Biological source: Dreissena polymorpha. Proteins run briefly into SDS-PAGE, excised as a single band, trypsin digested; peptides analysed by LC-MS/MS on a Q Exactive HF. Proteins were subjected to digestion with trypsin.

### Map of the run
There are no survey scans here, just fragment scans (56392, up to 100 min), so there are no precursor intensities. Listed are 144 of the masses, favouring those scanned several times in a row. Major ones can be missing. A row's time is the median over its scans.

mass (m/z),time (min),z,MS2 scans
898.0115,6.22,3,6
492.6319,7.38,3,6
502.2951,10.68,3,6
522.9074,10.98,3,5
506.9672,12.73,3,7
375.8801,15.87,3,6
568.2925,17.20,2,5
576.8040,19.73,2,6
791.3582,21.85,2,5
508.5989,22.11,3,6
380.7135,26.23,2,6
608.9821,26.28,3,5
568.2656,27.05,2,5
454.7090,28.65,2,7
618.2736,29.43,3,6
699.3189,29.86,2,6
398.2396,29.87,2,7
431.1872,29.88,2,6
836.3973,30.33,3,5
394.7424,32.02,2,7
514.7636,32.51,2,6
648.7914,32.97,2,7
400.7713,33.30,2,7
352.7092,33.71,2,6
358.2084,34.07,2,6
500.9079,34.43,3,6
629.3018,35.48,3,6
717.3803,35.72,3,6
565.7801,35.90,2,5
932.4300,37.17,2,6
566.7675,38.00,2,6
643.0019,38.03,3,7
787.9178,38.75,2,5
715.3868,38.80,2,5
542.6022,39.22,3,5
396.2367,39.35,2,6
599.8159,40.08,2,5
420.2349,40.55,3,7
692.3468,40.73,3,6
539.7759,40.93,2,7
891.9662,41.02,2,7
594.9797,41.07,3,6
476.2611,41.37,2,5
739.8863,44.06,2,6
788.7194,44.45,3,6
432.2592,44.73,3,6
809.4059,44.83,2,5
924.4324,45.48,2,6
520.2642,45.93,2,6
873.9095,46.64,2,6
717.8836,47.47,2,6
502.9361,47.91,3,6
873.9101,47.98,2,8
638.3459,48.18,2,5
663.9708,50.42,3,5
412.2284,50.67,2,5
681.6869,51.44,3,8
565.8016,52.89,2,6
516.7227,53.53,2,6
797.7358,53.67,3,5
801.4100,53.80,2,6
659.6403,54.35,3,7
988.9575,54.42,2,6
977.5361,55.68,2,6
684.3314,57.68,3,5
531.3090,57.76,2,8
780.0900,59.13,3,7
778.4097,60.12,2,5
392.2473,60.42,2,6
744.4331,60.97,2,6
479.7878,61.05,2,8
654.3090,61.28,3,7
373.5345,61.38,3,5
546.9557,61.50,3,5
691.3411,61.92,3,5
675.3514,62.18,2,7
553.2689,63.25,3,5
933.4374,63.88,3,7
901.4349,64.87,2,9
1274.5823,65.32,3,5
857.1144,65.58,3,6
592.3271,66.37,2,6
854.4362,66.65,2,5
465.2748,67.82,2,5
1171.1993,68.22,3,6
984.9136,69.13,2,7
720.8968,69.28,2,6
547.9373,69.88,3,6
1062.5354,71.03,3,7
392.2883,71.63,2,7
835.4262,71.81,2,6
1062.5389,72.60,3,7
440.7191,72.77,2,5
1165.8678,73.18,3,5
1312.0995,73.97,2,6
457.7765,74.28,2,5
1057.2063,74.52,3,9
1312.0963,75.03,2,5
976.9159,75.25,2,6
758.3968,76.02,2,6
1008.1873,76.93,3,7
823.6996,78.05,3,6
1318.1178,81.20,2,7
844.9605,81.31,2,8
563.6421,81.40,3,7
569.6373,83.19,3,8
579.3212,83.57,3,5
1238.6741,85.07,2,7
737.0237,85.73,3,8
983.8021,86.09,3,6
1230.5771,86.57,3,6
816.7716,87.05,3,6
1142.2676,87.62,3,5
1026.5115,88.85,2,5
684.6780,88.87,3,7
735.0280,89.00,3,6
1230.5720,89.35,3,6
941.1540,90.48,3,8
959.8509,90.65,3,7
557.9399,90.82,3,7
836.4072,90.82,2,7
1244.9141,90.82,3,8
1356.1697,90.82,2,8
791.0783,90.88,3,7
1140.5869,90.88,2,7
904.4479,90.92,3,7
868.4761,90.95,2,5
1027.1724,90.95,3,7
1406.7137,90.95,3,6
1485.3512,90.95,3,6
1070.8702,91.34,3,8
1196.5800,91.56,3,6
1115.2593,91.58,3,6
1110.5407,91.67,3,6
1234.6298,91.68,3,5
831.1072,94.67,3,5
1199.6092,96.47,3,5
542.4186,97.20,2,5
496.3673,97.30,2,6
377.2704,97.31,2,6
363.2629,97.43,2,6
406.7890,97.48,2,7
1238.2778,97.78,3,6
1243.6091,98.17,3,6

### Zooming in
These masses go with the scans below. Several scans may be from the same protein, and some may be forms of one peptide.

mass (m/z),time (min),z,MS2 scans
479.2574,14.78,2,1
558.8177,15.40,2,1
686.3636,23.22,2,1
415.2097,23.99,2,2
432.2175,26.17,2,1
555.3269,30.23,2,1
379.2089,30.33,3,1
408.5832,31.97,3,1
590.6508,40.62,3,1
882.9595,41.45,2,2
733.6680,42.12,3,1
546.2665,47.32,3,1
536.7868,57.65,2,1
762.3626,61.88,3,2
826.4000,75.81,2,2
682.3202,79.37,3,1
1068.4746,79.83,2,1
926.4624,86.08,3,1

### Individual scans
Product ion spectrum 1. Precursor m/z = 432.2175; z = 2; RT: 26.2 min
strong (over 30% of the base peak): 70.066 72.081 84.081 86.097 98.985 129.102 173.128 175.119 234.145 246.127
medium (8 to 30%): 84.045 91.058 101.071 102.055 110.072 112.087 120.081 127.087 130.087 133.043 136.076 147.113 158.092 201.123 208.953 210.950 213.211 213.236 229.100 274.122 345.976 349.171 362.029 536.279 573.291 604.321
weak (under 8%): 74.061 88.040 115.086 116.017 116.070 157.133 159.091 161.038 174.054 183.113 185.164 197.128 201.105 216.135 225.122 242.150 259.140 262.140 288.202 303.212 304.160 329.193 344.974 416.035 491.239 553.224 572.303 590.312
Suggested sequence: C[Carbamidomethyl]IQLDSK [95%]
Fragment matches: 86.10 -> immonium L/I | 246.13 -> a2 | 129.10 -> y1-H2O | 84.08 -> immonium K-NH3 | 234.15 -> y2 | 147.11 -> y1 | 130.09 -> y1-NH3 | 133.04 -> a1 | 101.07 -> immonium Q | 84.05 -> immonium Q-NH3 | 573.29 -> y5-NH3 | 349.17 -> y3 | 274.12 -> b2 | 590.31 -> y5 | 572.30 -> y5-H2O | 88.04 -> immonium D | 216.14 -> y2-H2O

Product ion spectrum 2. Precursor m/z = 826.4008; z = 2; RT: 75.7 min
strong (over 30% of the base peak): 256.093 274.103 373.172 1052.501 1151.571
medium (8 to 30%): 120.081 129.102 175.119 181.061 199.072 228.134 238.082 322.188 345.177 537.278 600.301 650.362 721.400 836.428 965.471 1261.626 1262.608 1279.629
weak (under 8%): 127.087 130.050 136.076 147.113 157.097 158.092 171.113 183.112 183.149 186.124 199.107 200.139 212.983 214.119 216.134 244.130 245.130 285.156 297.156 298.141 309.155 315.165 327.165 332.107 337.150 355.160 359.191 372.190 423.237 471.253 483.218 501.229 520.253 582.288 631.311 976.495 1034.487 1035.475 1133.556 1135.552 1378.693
Suggested sequence: [Acetyl]-SSGVQVSEDAINTFR [99%]
Fragment matches: 1052.50 -> y9 | 274.10 -> b3 | 256.09 -> b3-H2O | 373.17 -> b4 | 1151.57 -> y10 | 1279.63 -> y11 | 721.40 -> y6 | 537.28 -> y4 | 965.47 -> y8 | 836.43 -> y7 | 1262.61 -> y11-NH3 | 345.18 -> a4 | 129.10 -> internal GV-CO | 175.12 -> y1 | 120.08 -> immonium F | 228.13 -> internal VQ | 650.36 -> y5 | 600.30 -> b6 | 1261.63 -> y11-H2O | 199.07 -> b2-H2O | 322.19 -> y2 | 501.23 -> b5 | 372.19 -> internal SGVQ | 200.14 -> internal VQ-CO | 1035.48 -> y9-NH3 | 423.24 -> y3 | 1034.49 -> y9-H2O | 244.13 -> internal SGV | 355.16 -> b4-H2O | 1133.56 -> y10-H2O | 285.16 -> internal GVQ | 157.10 -> internal GV | 631.31 -> y11-H2O²⁺ | 520.25 -> y4-NH3 | 130.05 -> b1 | 483.22 -> b5-H2O | 582.29 -> b6-H2O | 158.09 -> y1-NH3 | 315.17 -> internal QVS | 297.16 -> internal QVS-H2O | 1378.69 -> y12 | 332.11 -> internal SED

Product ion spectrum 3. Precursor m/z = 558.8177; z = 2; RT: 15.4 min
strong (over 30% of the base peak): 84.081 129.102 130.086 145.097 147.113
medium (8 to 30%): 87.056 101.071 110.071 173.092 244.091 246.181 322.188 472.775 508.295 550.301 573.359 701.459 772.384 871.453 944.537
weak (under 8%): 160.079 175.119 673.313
Suggested sequence: TANEKEVVVK [99%]
Fragment matches: 129.10 -> y1-H2O | 84.08 -> immonium K-NH3 | 145.10 -> a2 | 147.11 -> y1 | 130.09 -> y1-NH3 | 246.18 -> y2 | 772.38 -> b7 | 871.45 -> b8 | 173.09 -> b2 | 508.30 -> y9²⁺ | 472.78 -> y8²⁺ | 944.54 -> y8 | 701.46 -> y6 | 573.36 -> y5 | 550.30 -> precursor-NH3²⁺ | 244.09 -> internal NE | 87.06 -> immonium N | 673.31 -> b6

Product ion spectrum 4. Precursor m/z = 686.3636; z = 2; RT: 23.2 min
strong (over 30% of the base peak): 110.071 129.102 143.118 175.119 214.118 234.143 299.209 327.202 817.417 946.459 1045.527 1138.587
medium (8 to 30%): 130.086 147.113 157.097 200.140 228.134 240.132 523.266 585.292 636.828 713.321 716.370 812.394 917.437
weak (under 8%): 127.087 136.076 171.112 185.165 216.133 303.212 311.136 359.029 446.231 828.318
Suggested sequence: VGGIVETNRPDSK [99%]
Fragment matches: 1045.53 -> y9 | 129.10 -> a2 | 946.46 -> y8 | 299.21 -> a4 | 214.12 -> b3 | 327.20 -> b4 | 817.42 -> y7 | 234.14 -> y2 | 1138.59 -> b11 | 143.12 -> internal GI-CO | 147.11 -> y1 | 157.10 -> b2 | 636.83 -> y12²⁺ | 228.13 -> internal GGI | 130.09 -> y1-NH3 | 523.27 -> y9²⁺ | 716.37 -> y6 | 216.13 -> y2-H2O | 171.11 -> internal GI

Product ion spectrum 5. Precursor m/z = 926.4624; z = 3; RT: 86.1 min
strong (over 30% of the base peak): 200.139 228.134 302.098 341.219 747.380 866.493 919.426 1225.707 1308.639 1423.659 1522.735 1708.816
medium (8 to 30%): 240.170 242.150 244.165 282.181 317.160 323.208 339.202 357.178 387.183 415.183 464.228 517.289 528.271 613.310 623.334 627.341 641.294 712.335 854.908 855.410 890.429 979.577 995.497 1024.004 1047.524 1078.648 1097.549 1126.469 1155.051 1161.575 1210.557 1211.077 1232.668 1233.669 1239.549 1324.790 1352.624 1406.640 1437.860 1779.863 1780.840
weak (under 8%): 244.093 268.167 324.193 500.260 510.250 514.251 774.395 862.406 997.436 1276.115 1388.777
Suggested sequence: NLLQDFGPIAWVDFNKGDTEGWVR [99%]
Fragment matches: 200.14 -> a2 | 228.13 -> b2 | 1423.66 -> y12 | 1522.74 -> y13 | 1308.64 -> y11 | 341.22 -> b3 | 747.38 -> y6 | 1708.82 -> y14 | 919.43 -> y8 | 1024.00 -> y18²⁺ | 1779.86 -> y15 | 517.29 -> y4 | 1161.58 -> y10 | 282.18 -> internal PIA | 357.18 -> internal LQD | 1047.52 -> y9 | 855.41 -> y14²⁺ M+1 | 995.50 -> y17²⁺ | 890.43 -> y15²⁺ | 854.91 -> y14²⁺ | 242.15 -> internal LQ | 1097.55 -> y19²⁺ | 1210.56 -> y21-NH3²⁺ | 712.34 -> y12²⁺ | 1155.05 -> y20²⁺ | 339.20 -> internal GPIA | 323.21 -> b3-H2O | 1406.64 -> y12-NH3 | 244.09 -> internal QD | 500.26 -> y4-NH3 | 324.19 -> b3-NH3 | 862.41 -> y7 | 268.17 -> internal GPI

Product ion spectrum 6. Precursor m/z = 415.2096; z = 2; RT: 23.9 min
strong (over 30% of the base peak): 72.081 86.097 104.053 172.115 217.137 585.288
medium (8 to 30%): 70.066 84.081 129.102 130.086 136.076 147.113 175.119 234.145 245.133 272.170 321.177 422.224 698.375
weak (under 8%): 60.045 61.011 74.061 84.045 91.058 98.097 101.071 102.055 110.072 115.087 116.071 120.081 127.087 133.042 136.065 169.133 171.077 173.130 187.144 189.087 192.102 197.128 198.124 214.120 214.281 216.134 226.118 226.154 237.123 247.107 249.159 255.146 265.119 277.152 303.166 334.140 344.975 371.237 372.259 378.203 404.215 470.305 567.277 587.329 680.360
Suggested sequence: MLYTSSK [99%]
Fragment matches: 217.14 -> a2 | 104.05 -> immonium M | 86.10 -> immonium L/I | 585.29 -> y5 | 136.08 -> immonium Y | 422.22 -> y4 | 321.18 -> y3 | 129.10 -> y1-H2O | 84.08 -> immonium K-NH3 | 234.15 -> y2 | 147.11 -> y1 | 698.38 -> y6 | 245.13 -> b2 | 130.09 -> y1-NH3 | 74.06 -> immonium T | 249.16 -> internal LY-CO | 216.13 -> y2-H2O | 237.12 -> internal YT-CO | 567.28 -> y5-H2O | 247.11 -> internal YT-H2O | 265.12 -> internal YT | 277.15 -> internal LY | 404.22 -> y4-H2O | 378.20 -> internal LYT | 303.17 -> y3-H2O | 171.08 -> internal TS-H2O | 680.36 -> y6-H2O | 60.05 -> immonium S | 189.09 -> internal TS

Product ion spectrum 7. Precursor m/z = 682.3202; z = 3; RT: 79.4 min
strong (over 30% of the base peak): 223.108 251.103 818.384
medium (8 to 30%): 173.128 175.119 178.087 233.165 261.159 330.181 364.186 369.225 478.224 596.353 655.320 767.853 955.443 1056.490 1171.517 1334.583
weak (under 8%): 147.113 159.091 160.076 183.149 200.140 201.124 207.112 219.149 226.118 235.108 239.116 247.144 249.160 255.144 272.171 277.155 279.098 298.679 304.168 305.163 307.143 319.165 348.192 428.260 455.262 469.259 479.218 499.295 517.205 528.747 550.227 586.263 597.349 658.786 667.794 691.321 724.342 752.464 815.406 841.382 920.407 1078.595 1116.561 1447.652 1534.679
Suggested sequence: SYLFSLYDTHYGEFFR [99%]
Fragment matches: 223.11 -> a2 | 251.10 -> b2 | 818.38 -> y6 | 655.32 -> y5 | 1171.52 -> y9 | 955.44 -> y7 | 1056.49 -> y8 | 1334.58 -> y10 | 233.17 -> internal LF-CO | 173.13 -> internal SL-CO | 330.18 -> internal LFS-H2O | 175.12 -> y1 | 767.85 -> y12²⁺ | 478.22 -> y7²⁺ | 261.16 -> internal LF | 364.19 -> b3 | 667.79 -> y10²⁺ | 348.19 -> internal LFS | 249.16 -> internal YL-CO | 201.12 -> internal SL | 528.75 -> y8²⁺ | 469.26 -> y3 | 235.11 -> internal FS | 841.38 -> y13²⁺ | 239.12 -> internal TH | 658.79 -> y10-H2O²⁺ | 1447.65 -> b12 | 586.26 -> y9²⁺ | 207.11 -> internal FS-CO | 279.10 -> internal YD | 517.21 -> internal YDTH | 305.16 -> y2-NH3 | 277.16 -> internal YL

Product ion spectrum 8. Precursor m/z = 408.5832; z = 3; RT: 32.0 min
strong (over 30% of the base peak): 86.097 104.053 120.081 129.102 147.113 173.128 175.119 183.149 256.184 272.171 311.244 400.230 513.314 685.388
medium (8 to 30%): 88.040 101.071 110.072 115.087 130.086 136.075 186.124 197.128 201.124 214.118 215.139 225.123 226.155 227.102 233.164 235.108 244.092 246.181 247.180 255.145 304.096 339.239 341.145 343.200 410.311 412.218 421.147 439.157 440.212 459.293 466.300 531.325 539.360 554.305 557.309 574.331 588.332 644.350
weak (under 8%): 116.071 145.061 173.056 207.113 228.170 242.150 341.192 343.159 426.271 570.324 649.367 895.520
Suggested sequence: TVKPIPENVVK [99%]
Fragment matches: 86.10 -> immonium L/I | 129.10 -> y1-H2O | 173.13 -> y3²⁺ | 685.39 -> y6 | 147.11 -> y1 | 440.21 -> internal PENV | 341.15 -> internal PEN | 201.12 -> b2 | 246.18 -> y2 | 339.24 -> internal KPI | 130.09 -> y1-NH3 | 343.20 -> y6²⁺ | 539.36 -> b5 | 588.33 -> y5 | 459.29 -> y4 | 426.27 -> b4 | 895.52 -> y8 | 570.32 -> y5-H2O | 228.17 -> y2-H2O | 343.16 -> internal ENV

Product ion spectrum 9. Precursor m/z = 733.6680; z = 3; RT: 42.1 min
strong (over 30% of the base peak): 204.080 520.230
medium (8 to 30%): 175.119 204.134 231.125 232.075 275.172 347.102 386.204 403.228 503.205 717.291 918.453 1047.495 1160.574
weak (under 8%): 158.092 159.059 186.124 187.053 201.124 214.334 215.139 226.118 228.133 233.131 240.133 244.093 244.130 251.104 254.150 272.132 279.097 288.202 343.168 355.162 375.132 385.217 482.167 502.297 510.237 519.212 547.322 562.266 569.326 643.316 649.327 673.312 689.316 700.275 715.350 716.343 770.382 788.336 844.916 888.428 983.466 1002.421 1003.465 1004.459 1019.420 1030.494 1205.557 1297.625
Suggested sequence: C[Carbamidomethyl]ADYFDKHIEADTEVQAGK picked at isotope +2 [99%]
Fragment matches: 204.08 -> a2 | 347.10 -> b3 | 275.17 -> y3 | 232.08 -> b2 | 1047.50 -> y10 | 204.13 -> y2 | 918.45 -> y9 | 1160.57 -> y11 | 386.20 -> y4-NH3 | 403.23 -> y4 | 502.30 -> y5 | 649.33 -> y12²⁺ | 186.12 -> y2-H2O | 1297.63 -> y12 | 385.22 -> y4-H2O | 983.47 -> y17²⁺ | 228.13 -> internal VQ | 244.13 -> internal DK | 519.21 -> b8²⁺ | 251.10 -> internal DY-CO | 279.10 -> internal DY

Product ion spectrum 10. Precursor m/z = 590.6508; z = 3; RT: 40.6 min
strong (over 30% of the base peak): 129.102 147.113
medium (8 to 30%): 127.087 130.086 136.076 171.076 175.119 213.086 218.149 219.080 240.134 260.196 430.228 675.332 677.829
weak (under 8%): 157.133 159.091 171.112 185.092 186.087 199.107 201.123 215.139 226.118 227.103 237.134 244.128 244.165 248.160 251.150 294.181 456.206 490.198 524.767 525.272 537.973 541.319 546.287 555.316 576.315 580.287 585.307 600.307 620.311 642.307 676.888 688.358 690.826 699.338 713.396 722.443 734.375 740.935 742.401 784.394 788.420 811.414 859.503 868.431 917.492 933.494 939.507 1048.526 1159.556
Suggested sequence: [Carbamyl]-DMKDKHLHSYVILK [65%] / DMK[Carbamyl]DKHLHSYVILK [15%]
Fragment matches (first sequence): 129.10 -> y1-H2O | 147.11 -> y1 | 130.09 -> y1-NH3 | 260.20 -> y2 | 136.08 -> immonium Y | 859.50 -> y7 | 722.44 -> y6 | 740.94 -> y12²⁺ | 699.34 -> b11²⁺ | 537.97 -> y13³⁺ | 690.83 -> b11-NH3²⁺ | 676.89 -> y11²⁺

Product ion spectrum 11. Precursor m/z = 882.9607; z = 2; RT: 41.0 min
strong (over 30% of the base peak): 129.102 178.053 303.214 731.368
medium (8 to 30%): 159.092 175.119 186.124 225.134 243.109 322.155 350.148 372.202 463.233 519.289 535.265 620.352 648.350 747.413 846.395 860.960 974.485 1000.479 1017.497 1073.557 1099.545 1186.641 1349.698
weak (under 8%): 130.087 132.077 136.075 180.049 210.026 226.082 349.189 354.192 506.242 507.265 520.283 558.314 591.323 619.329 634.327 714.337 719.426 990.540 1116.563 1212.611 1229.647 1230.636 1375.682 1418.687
Suggested sequence: unassigned

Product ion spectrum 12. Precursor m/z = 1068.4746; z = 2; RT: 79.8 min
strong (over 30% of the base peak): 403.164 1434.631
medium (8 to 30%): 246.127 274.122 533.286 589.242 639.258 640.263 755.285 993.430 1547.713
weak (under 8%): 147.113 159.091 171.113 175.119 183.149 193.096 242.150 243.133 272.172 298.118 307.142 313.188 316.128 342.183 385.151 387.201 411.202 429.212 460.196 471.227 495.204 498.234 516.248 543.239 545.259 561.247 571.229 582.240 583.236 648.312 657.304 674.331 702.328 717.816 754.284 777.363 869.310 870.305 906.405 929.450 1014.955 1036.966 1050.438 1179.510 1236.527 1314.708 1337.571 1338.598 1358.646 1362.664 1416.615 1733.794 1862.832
Suggested sequence: C[Carbamidomethyl]LEWLPTGWSEEDC[Carbamidomethyl]VVR [90%]
Fragment matches: 1434.63 -> y12 | 403.16 -> b3 | 274.12 -> b2 | 246.13 -> a2 | 1547.71 -> y13 | 533.29 -> y4 | 589.24 -> b4 | 993.43 -> y8 | 1416.62 -> y12-H2O | 1236.53 -> y10 | 175.12 -> y1 | 702.33 -> b5 | 159.09 -> immonium W | 1179.51 -> y9 | 1733.79 -> y14 | 1337.57 -> y11 | 429.21 -> internal LEW | 561.25 -> a4 | 717.82 -> y12²⁺ | 316.13 -> internal EW | 648.31 -> y5 | 777.36 -> y6 | 674.33 -> a5 | 1862.83 -> y15 | 411.20 -> internal LEW-H2O | 298.12 -> internal EW-H2O | 906.41 -> y7 | 571.23 -> b4-H2O | 243.13 -> internal LE | 385.15 -> b3-H2O

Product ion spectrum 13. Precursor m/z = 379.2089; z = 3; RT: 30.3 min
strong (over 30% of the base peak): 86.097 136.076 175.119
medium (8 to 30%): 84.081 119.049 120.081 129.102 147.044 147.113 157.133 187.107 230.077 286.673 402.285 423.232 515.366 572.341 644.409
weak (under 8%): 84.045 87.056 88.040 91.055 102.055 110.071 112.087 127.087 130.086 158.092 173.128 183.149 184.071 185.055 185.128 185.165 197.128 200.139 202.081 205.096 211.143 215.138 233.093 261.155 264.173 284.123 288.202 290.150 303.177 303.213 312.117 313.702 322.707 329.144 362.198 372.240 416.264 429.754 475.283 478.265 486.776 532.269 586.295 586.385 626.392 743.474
Suggested sequence: YNDVELVKR [99%]
Fragment matches: 136.08 -> immonium Y | 86.10 -> immonium L/I | 175.12 -> y1 | 644.41 -> y5 | 515.37 -> y4 | 84.08 -> immonium K-NH3 | 230.08 -> internal ND | 402.29 -> y3 | 313.70 -> y5-H2O²⁺ | 303.21 -> y2 | 102.06 -> immonium E | 743.47 -> y6 | 84.05 -> immonium E-H2O | 158.09 -> y1-NH3 | 478.27 -> y8-NH3²⁺ | 87.06 -> immonium N | 88.04 -> immonium D | 202.08 -> internal ND-CO | 329.14 -> internal NDV | 372.24 -> y6²⁺ | 626.39 -> y5-H2O | 429.75 -> y7²⁺ | 322.71 -> y5²⁺ | 486.78 -> y8²⁺ | 112.09 -> immonium R-NH3

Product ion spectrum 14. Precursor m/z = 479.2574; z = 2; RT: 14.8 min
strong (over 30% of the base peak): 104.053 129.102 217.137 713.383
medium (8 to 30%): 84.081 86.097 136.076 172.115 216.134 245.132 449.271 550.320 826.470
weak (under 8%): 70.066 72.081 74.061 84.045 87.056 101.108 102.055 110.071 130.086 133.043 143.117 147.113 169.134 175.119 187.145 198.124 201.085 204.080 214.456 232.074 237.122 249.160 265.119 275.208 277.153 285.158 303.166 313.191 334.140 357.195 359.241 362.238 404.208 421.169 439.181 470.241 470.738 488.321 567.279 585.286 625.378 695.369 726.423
Compared with scan 6, the neutral mass is about 128.10 Da heavier. Shared peaks include that scan's b2 and y1. Moved by the same mass: scan 6's y2 to 362.24 (y3 here), y3 to 449.27 (y4 here), y4 to 550.32 (y5 here), y5 to 713.38 (y6 here), y6 to 826.47 (y7 here).
Suggested sequence: MLYTSSKK [99%]
Fragment matches: 217.14 -> a2 | 713.38 -> y6 | 104.05 -> immonium M | 129.10 -> y1-H2O | 84.08 -> immonium K-NH3 | 550.32 -> y5 | 136.08 -> immonium Y | 245.13 -> b2 | 826.47 -> y7 | 86.10 -> immonium L/I | 449.27 -> y4 | 216.13 -> y4-H2O²⁺ | 147.11 -> y1 | 362.24 -> y3 | 275.21 -> y2 | 130.09 -> y1-NH3 | 695.37 -> y6-H2O | 303.17 -> internal SSK | 74.06 -> immonium T | 265.12 -> internal YT | 237.12 -> internal YT-CO | 357.20 -> y6²⁺ | 249.16 -> internal LY-CO | 277.15 -> internal LY | 439.18 -> internal YTSS | 285.16 -> internal SSK-H2O | 101.11 -> immonium K

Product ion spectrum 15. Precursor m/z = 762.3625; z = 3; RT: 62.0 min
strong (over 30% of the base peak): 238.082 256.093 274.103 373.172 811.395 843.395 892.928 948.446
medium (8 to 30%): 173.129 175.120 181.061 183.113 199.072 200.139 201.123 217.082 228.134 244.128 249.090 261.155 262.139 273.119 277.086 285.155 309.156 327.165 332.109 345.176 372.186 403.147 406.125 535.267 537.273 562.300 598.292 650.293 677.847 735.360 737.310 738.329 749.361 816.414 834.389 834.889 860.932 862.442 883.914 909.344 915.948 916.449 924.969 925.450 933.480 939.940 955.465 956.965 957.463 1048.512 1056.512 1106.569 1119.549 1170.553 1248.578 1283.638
Compared with scan 2, this peptide measures about 633.28 Da heavier. Recurring here: scan 2's b3 and b4. Shifted by that mass: scan 2's y2 to 955.47 (y7 here), y3 to 1056.51 (y8 here), y4 to 1170.55 (y9 here), y5 to 1283.64 (y10 here).
Suggested sequence: [Acetyl]-SSGVQVSEDAINTFRDM[Oxidation]KDK [99%]
Fragment matches: 274.10 -> b3 | 256.09 -> b3-H2O | 843.40 -> y14²⁺ | 373.17 -> b4 | 811.40 -> y14-CH4SO²⁺ | 948.45 -> y16-NH3²⁺ | 892.93 -> y15²⁺ | 860.93 -> y15-CH4SO²⁺ | 228.13 -> internal VQ | 345.18 -> a4 | 199.07 -> b2-H2O | 957.46 -> y16²⁺ M+1 | 200.14 -> internal VQ-CO | 677.85 -> y11²⁺ | 1170.55 -> y9 | 956.97 -> y16²⁺ | 262.14 -> y2 | 537.27 -> y4 | 332.11 -> internal SED | 244.13 -> y2-H2O | 403.15 -> internal SEDA | 735.36 -> y12²⁺ | 834.89 -> y14-NH3²⁺ | 372.19 -> internal SGVQ | 1283.64 -> y10 | 883.91 -> y15-H2O²⁺ | 834.39 -> y14-H2O²⁺ | 285.16 -> internal GVQ | 1056.51 -> y8 | 955.47 -> y7 | 217.08 -> b2

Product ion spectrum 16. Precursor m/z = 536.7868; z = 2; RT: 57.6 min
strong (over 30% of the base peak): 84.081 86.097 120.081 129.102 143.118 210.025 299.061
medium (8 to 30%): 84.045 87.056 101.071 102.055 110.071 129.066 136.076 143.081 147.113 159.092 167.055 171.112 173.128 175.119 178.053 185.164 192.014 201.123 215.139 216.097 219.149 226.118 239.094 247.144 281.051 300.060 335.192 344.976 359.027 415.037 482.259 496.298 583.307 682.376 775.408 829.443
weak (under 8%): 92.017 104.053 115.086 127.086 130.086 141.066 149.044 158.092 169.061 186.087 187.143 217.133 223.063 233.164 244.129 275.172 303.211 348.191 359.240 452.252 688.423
Suggested sequence: GSVFVTFSTK [99%]
Fragment matches: 129.10 -> y1-H2O | 120.08 -> immonium F | 84.08 -> immonium K-NH3 | 829.44 -> y7 | 226.12 -> b3-H2O | 682.38 -> y6 | 583.31 -> y5 | 147.11 -> y1 | 335.19 -> y3 | 482.26 -> y4 | 244.13 -> b3 | 130.09 -> y1-NH3

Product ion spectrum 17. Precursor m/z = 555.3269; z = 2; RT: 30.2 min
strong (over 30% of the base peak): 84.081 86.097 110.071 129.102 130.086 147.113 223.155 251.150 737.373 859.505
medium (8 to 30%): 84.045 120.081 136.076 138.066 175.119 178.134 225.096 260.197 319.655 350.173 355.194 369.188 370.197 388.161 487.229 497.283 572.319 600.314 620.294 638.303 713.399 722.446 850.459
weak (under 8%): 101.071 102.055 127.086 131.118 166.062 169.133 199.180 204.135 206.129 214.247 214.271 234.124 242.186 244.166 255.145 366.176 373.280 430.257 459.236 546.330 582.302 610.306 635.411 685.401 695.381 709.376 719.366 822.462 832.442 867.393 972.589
Suggested sequence: HLHSYVILK [99%]
Fragment matches: 110.07 -> immonium H | 86.10 -> immonium L/I | 129.10 -> y1-H2O | 251.15 -> b2 | 223.16 -> a2 | 84.08 -> immonium K-NH3 | 147.11 -> y1 | 737.37 -> b6 | 130.09 -> y1-NH3 | 859.51 -> y7 | 260.20 -> y2 | 487.23 -> internal HSYV | 370.20 -> b3-H2O | 136.08 -> immonium Y | 369.19 -> b6²⁺ | 850.46 -> b7 | 722.45 -> y6 | 319.66 -> b5²⁺ | 638.30 -> b5 | 225.10 -> internal HS | 620.29 -> b5-H2O | 388.16 -> internal HSY | 350.17 -> internal SYV | 709.38 -> a6 | 972.59 -> y8 | 430.26 -> y7²⁺ | 832.44 -> b7-H2O | 373.28 -> y3 | 635.41 -> y5 | 242.19 -> y2-H2O | 719.37 -> b6-H2O | 610.31 -> a5 | 822.46 -> a7

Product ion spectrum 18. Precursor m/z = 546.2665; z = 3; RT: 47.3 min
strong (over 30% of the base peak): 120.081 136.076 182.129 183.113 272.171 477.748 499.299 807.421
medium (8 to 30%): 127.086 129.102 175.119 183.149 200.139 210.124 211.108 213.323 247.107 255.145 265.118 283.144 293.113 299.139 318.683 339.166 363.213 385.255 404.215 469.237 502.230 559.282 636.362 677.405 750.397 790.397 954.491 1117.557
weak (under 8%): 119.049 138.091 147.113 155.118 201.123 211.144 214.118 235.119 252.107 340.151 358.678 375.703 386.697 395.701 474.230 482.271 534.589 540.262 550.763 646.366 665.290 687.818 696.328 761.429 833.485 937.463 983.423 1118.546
Suggested sequence: QVEYYFGNHNLPR [99%]
Fragment matches: 136.08 -> immonium Y | 807.42 -> y7 | 477.75 -> y8²⁺ | 499.30 -> y4 | 272.17 -> y2 | 120.08 -> immonium F | 954.49 -> y8 | 200.14 -> a2 | 265.12 -> internal EY-CO | 559.28 -> y9²⁺ | 404.22 -> y7²⁺ | 318.68 -> y5²⁺ | 636.36 -> y5 | 1117.56 -> y9 | 175.12 -> y1 | 385.26 -> y3 | 469.24 -> y8-NH3²⁺ | 210.12 -> b2-H2O | 211.11 -> b2-NH3 | 339.17 -> b3-H2O | 293.11 -> internal EY | 750.40 -> y6 | 502.23 -> b4-H2O | 183.15 -> internal LP-CO | 790.40 -> y7-NH3 | 255.15 -> y2-NH3 | 340.15 -> b3-NH3 | 395.70 -> y7-NH3²⁺ | 665.29 -> b5-H2O | 937.46 -> y8-NH3 | 375.70 -> y6²⁺ | 482.27 -> y4-NH3 | 540.26 -> precursor-H2O³⁺ | 252.11 -> internal NH | 550.76 -> y9-NH3²⁺ | 211.14 -> internal LP | 696.33 -> y11-H2O²⁺ | 983.42 -> b8-H2O

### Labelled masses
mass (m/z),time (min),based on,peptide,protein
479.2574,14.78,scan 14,MLYTSSKK,ADF-H domain-containing protein (A0A9D4CIT1)
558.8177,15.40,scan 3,TANEKEVVVK,Heat shock 70 kDa protein 12A (A0A9D4N9I1)
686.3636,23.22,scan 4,VGGIVETNRPDSK,26S proteasome non-ATPase regulatory subunit 6 (A0A9D4GGJ0)
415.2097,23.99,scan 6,MLYTSSK,ADF-H domain-containing protein (A0A9D4CIT1)
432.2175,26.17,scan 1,C[Carbamidomethyl]IQLDSK,COP9 signalosome complex subunit 3 (A0A9D4M3D0)
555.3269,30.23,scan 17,HLHSYVILK,ADF-H domain-containing protein (A0A9D4CIT1)
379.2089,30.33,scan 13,YNDVELVKR,Uncharacterized protein (A0A9D4DK61)
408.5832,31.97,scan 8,TVKPIPENVVK,Constitutive coactivator of PPAR-gamma-like protein 1 (A0A9D4JLZ0)
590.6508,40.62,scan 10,[Carbamyl]-DMKDKHLHSYVILK (site uncertain),ADF-H domain-containing protein (A0A9D4CIT1)
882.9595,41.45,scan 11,unknown,-
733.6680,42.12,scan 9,C[Carbamidomethyl]ADYFDKHIEADTEVQAGK picked at isotope +2,Heat shock 70 kDa protein 12A (A0A9D4N9I1)
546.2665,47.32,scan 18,QVEYYFGNHNLPR,Uncharacterized protein (A0A9D4DK61)
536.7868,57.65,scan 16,GSVFVTFSTK,Uncharacterized protein (A0A9D4DK61)
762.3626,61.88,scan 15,[Acetyl]-SSGVQVSEDAINTFRDM[Oxidation]KDK,ADF-H domain-containing protein (A0A9D4CIT1)
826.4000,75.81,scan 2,[Acetyl]-SSGVQVSEDAINTFR,ADF-H domain-containing protein (A0A9D4CIT1)
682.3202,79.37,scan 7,SYLFSLYDTHYGEFFR,26S proteasome non-ATPase regulatory subunit 6 (A0A9D4GGJ0)
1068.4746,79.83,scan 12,C[Carbamidomethyl]LEWLPTGWSEEDC[Carbamidomethyl]VVR,C-type lectin domain-containing protein (A0A9D4GPR0)
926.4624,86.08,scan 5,NLLQDFGPIAWVDFNKGDTEGWVR,Uncharacterized protein (A0A9D4DK61)

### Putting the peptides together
- Scans 2, 6, 10, 14, 15 and 17: 6 peptides of ADF-H domain-containing protein (DPMN_051335, A0A9D4CIT1). These scans cover residues 2-30 and 102-109 of its 144 residues.
- Scans 3 and 9: 2 peptides of Heat shock 70 kDa protein 12A (DPMN_014610, A0A9D4N9I1). These scans cover residues 487-505 and 557-566 of its 595 residues.
- Scans 4 and 7: 2 peptides of 26S proteasome non-ATPase regulatory subunit 6 (DPMN_118312, A0A9D4GGJ0). These scans cover residues 197-212 and 289-301 of its 328 residues.
- Scans 5, 13, 16 and 18: 4 peptides of Uncharacterized protein (DPMN_185310, A0A9D4DK61). These scans cover residues 230-242, 362-371, 385-393 and 459-482 of its 604 residues.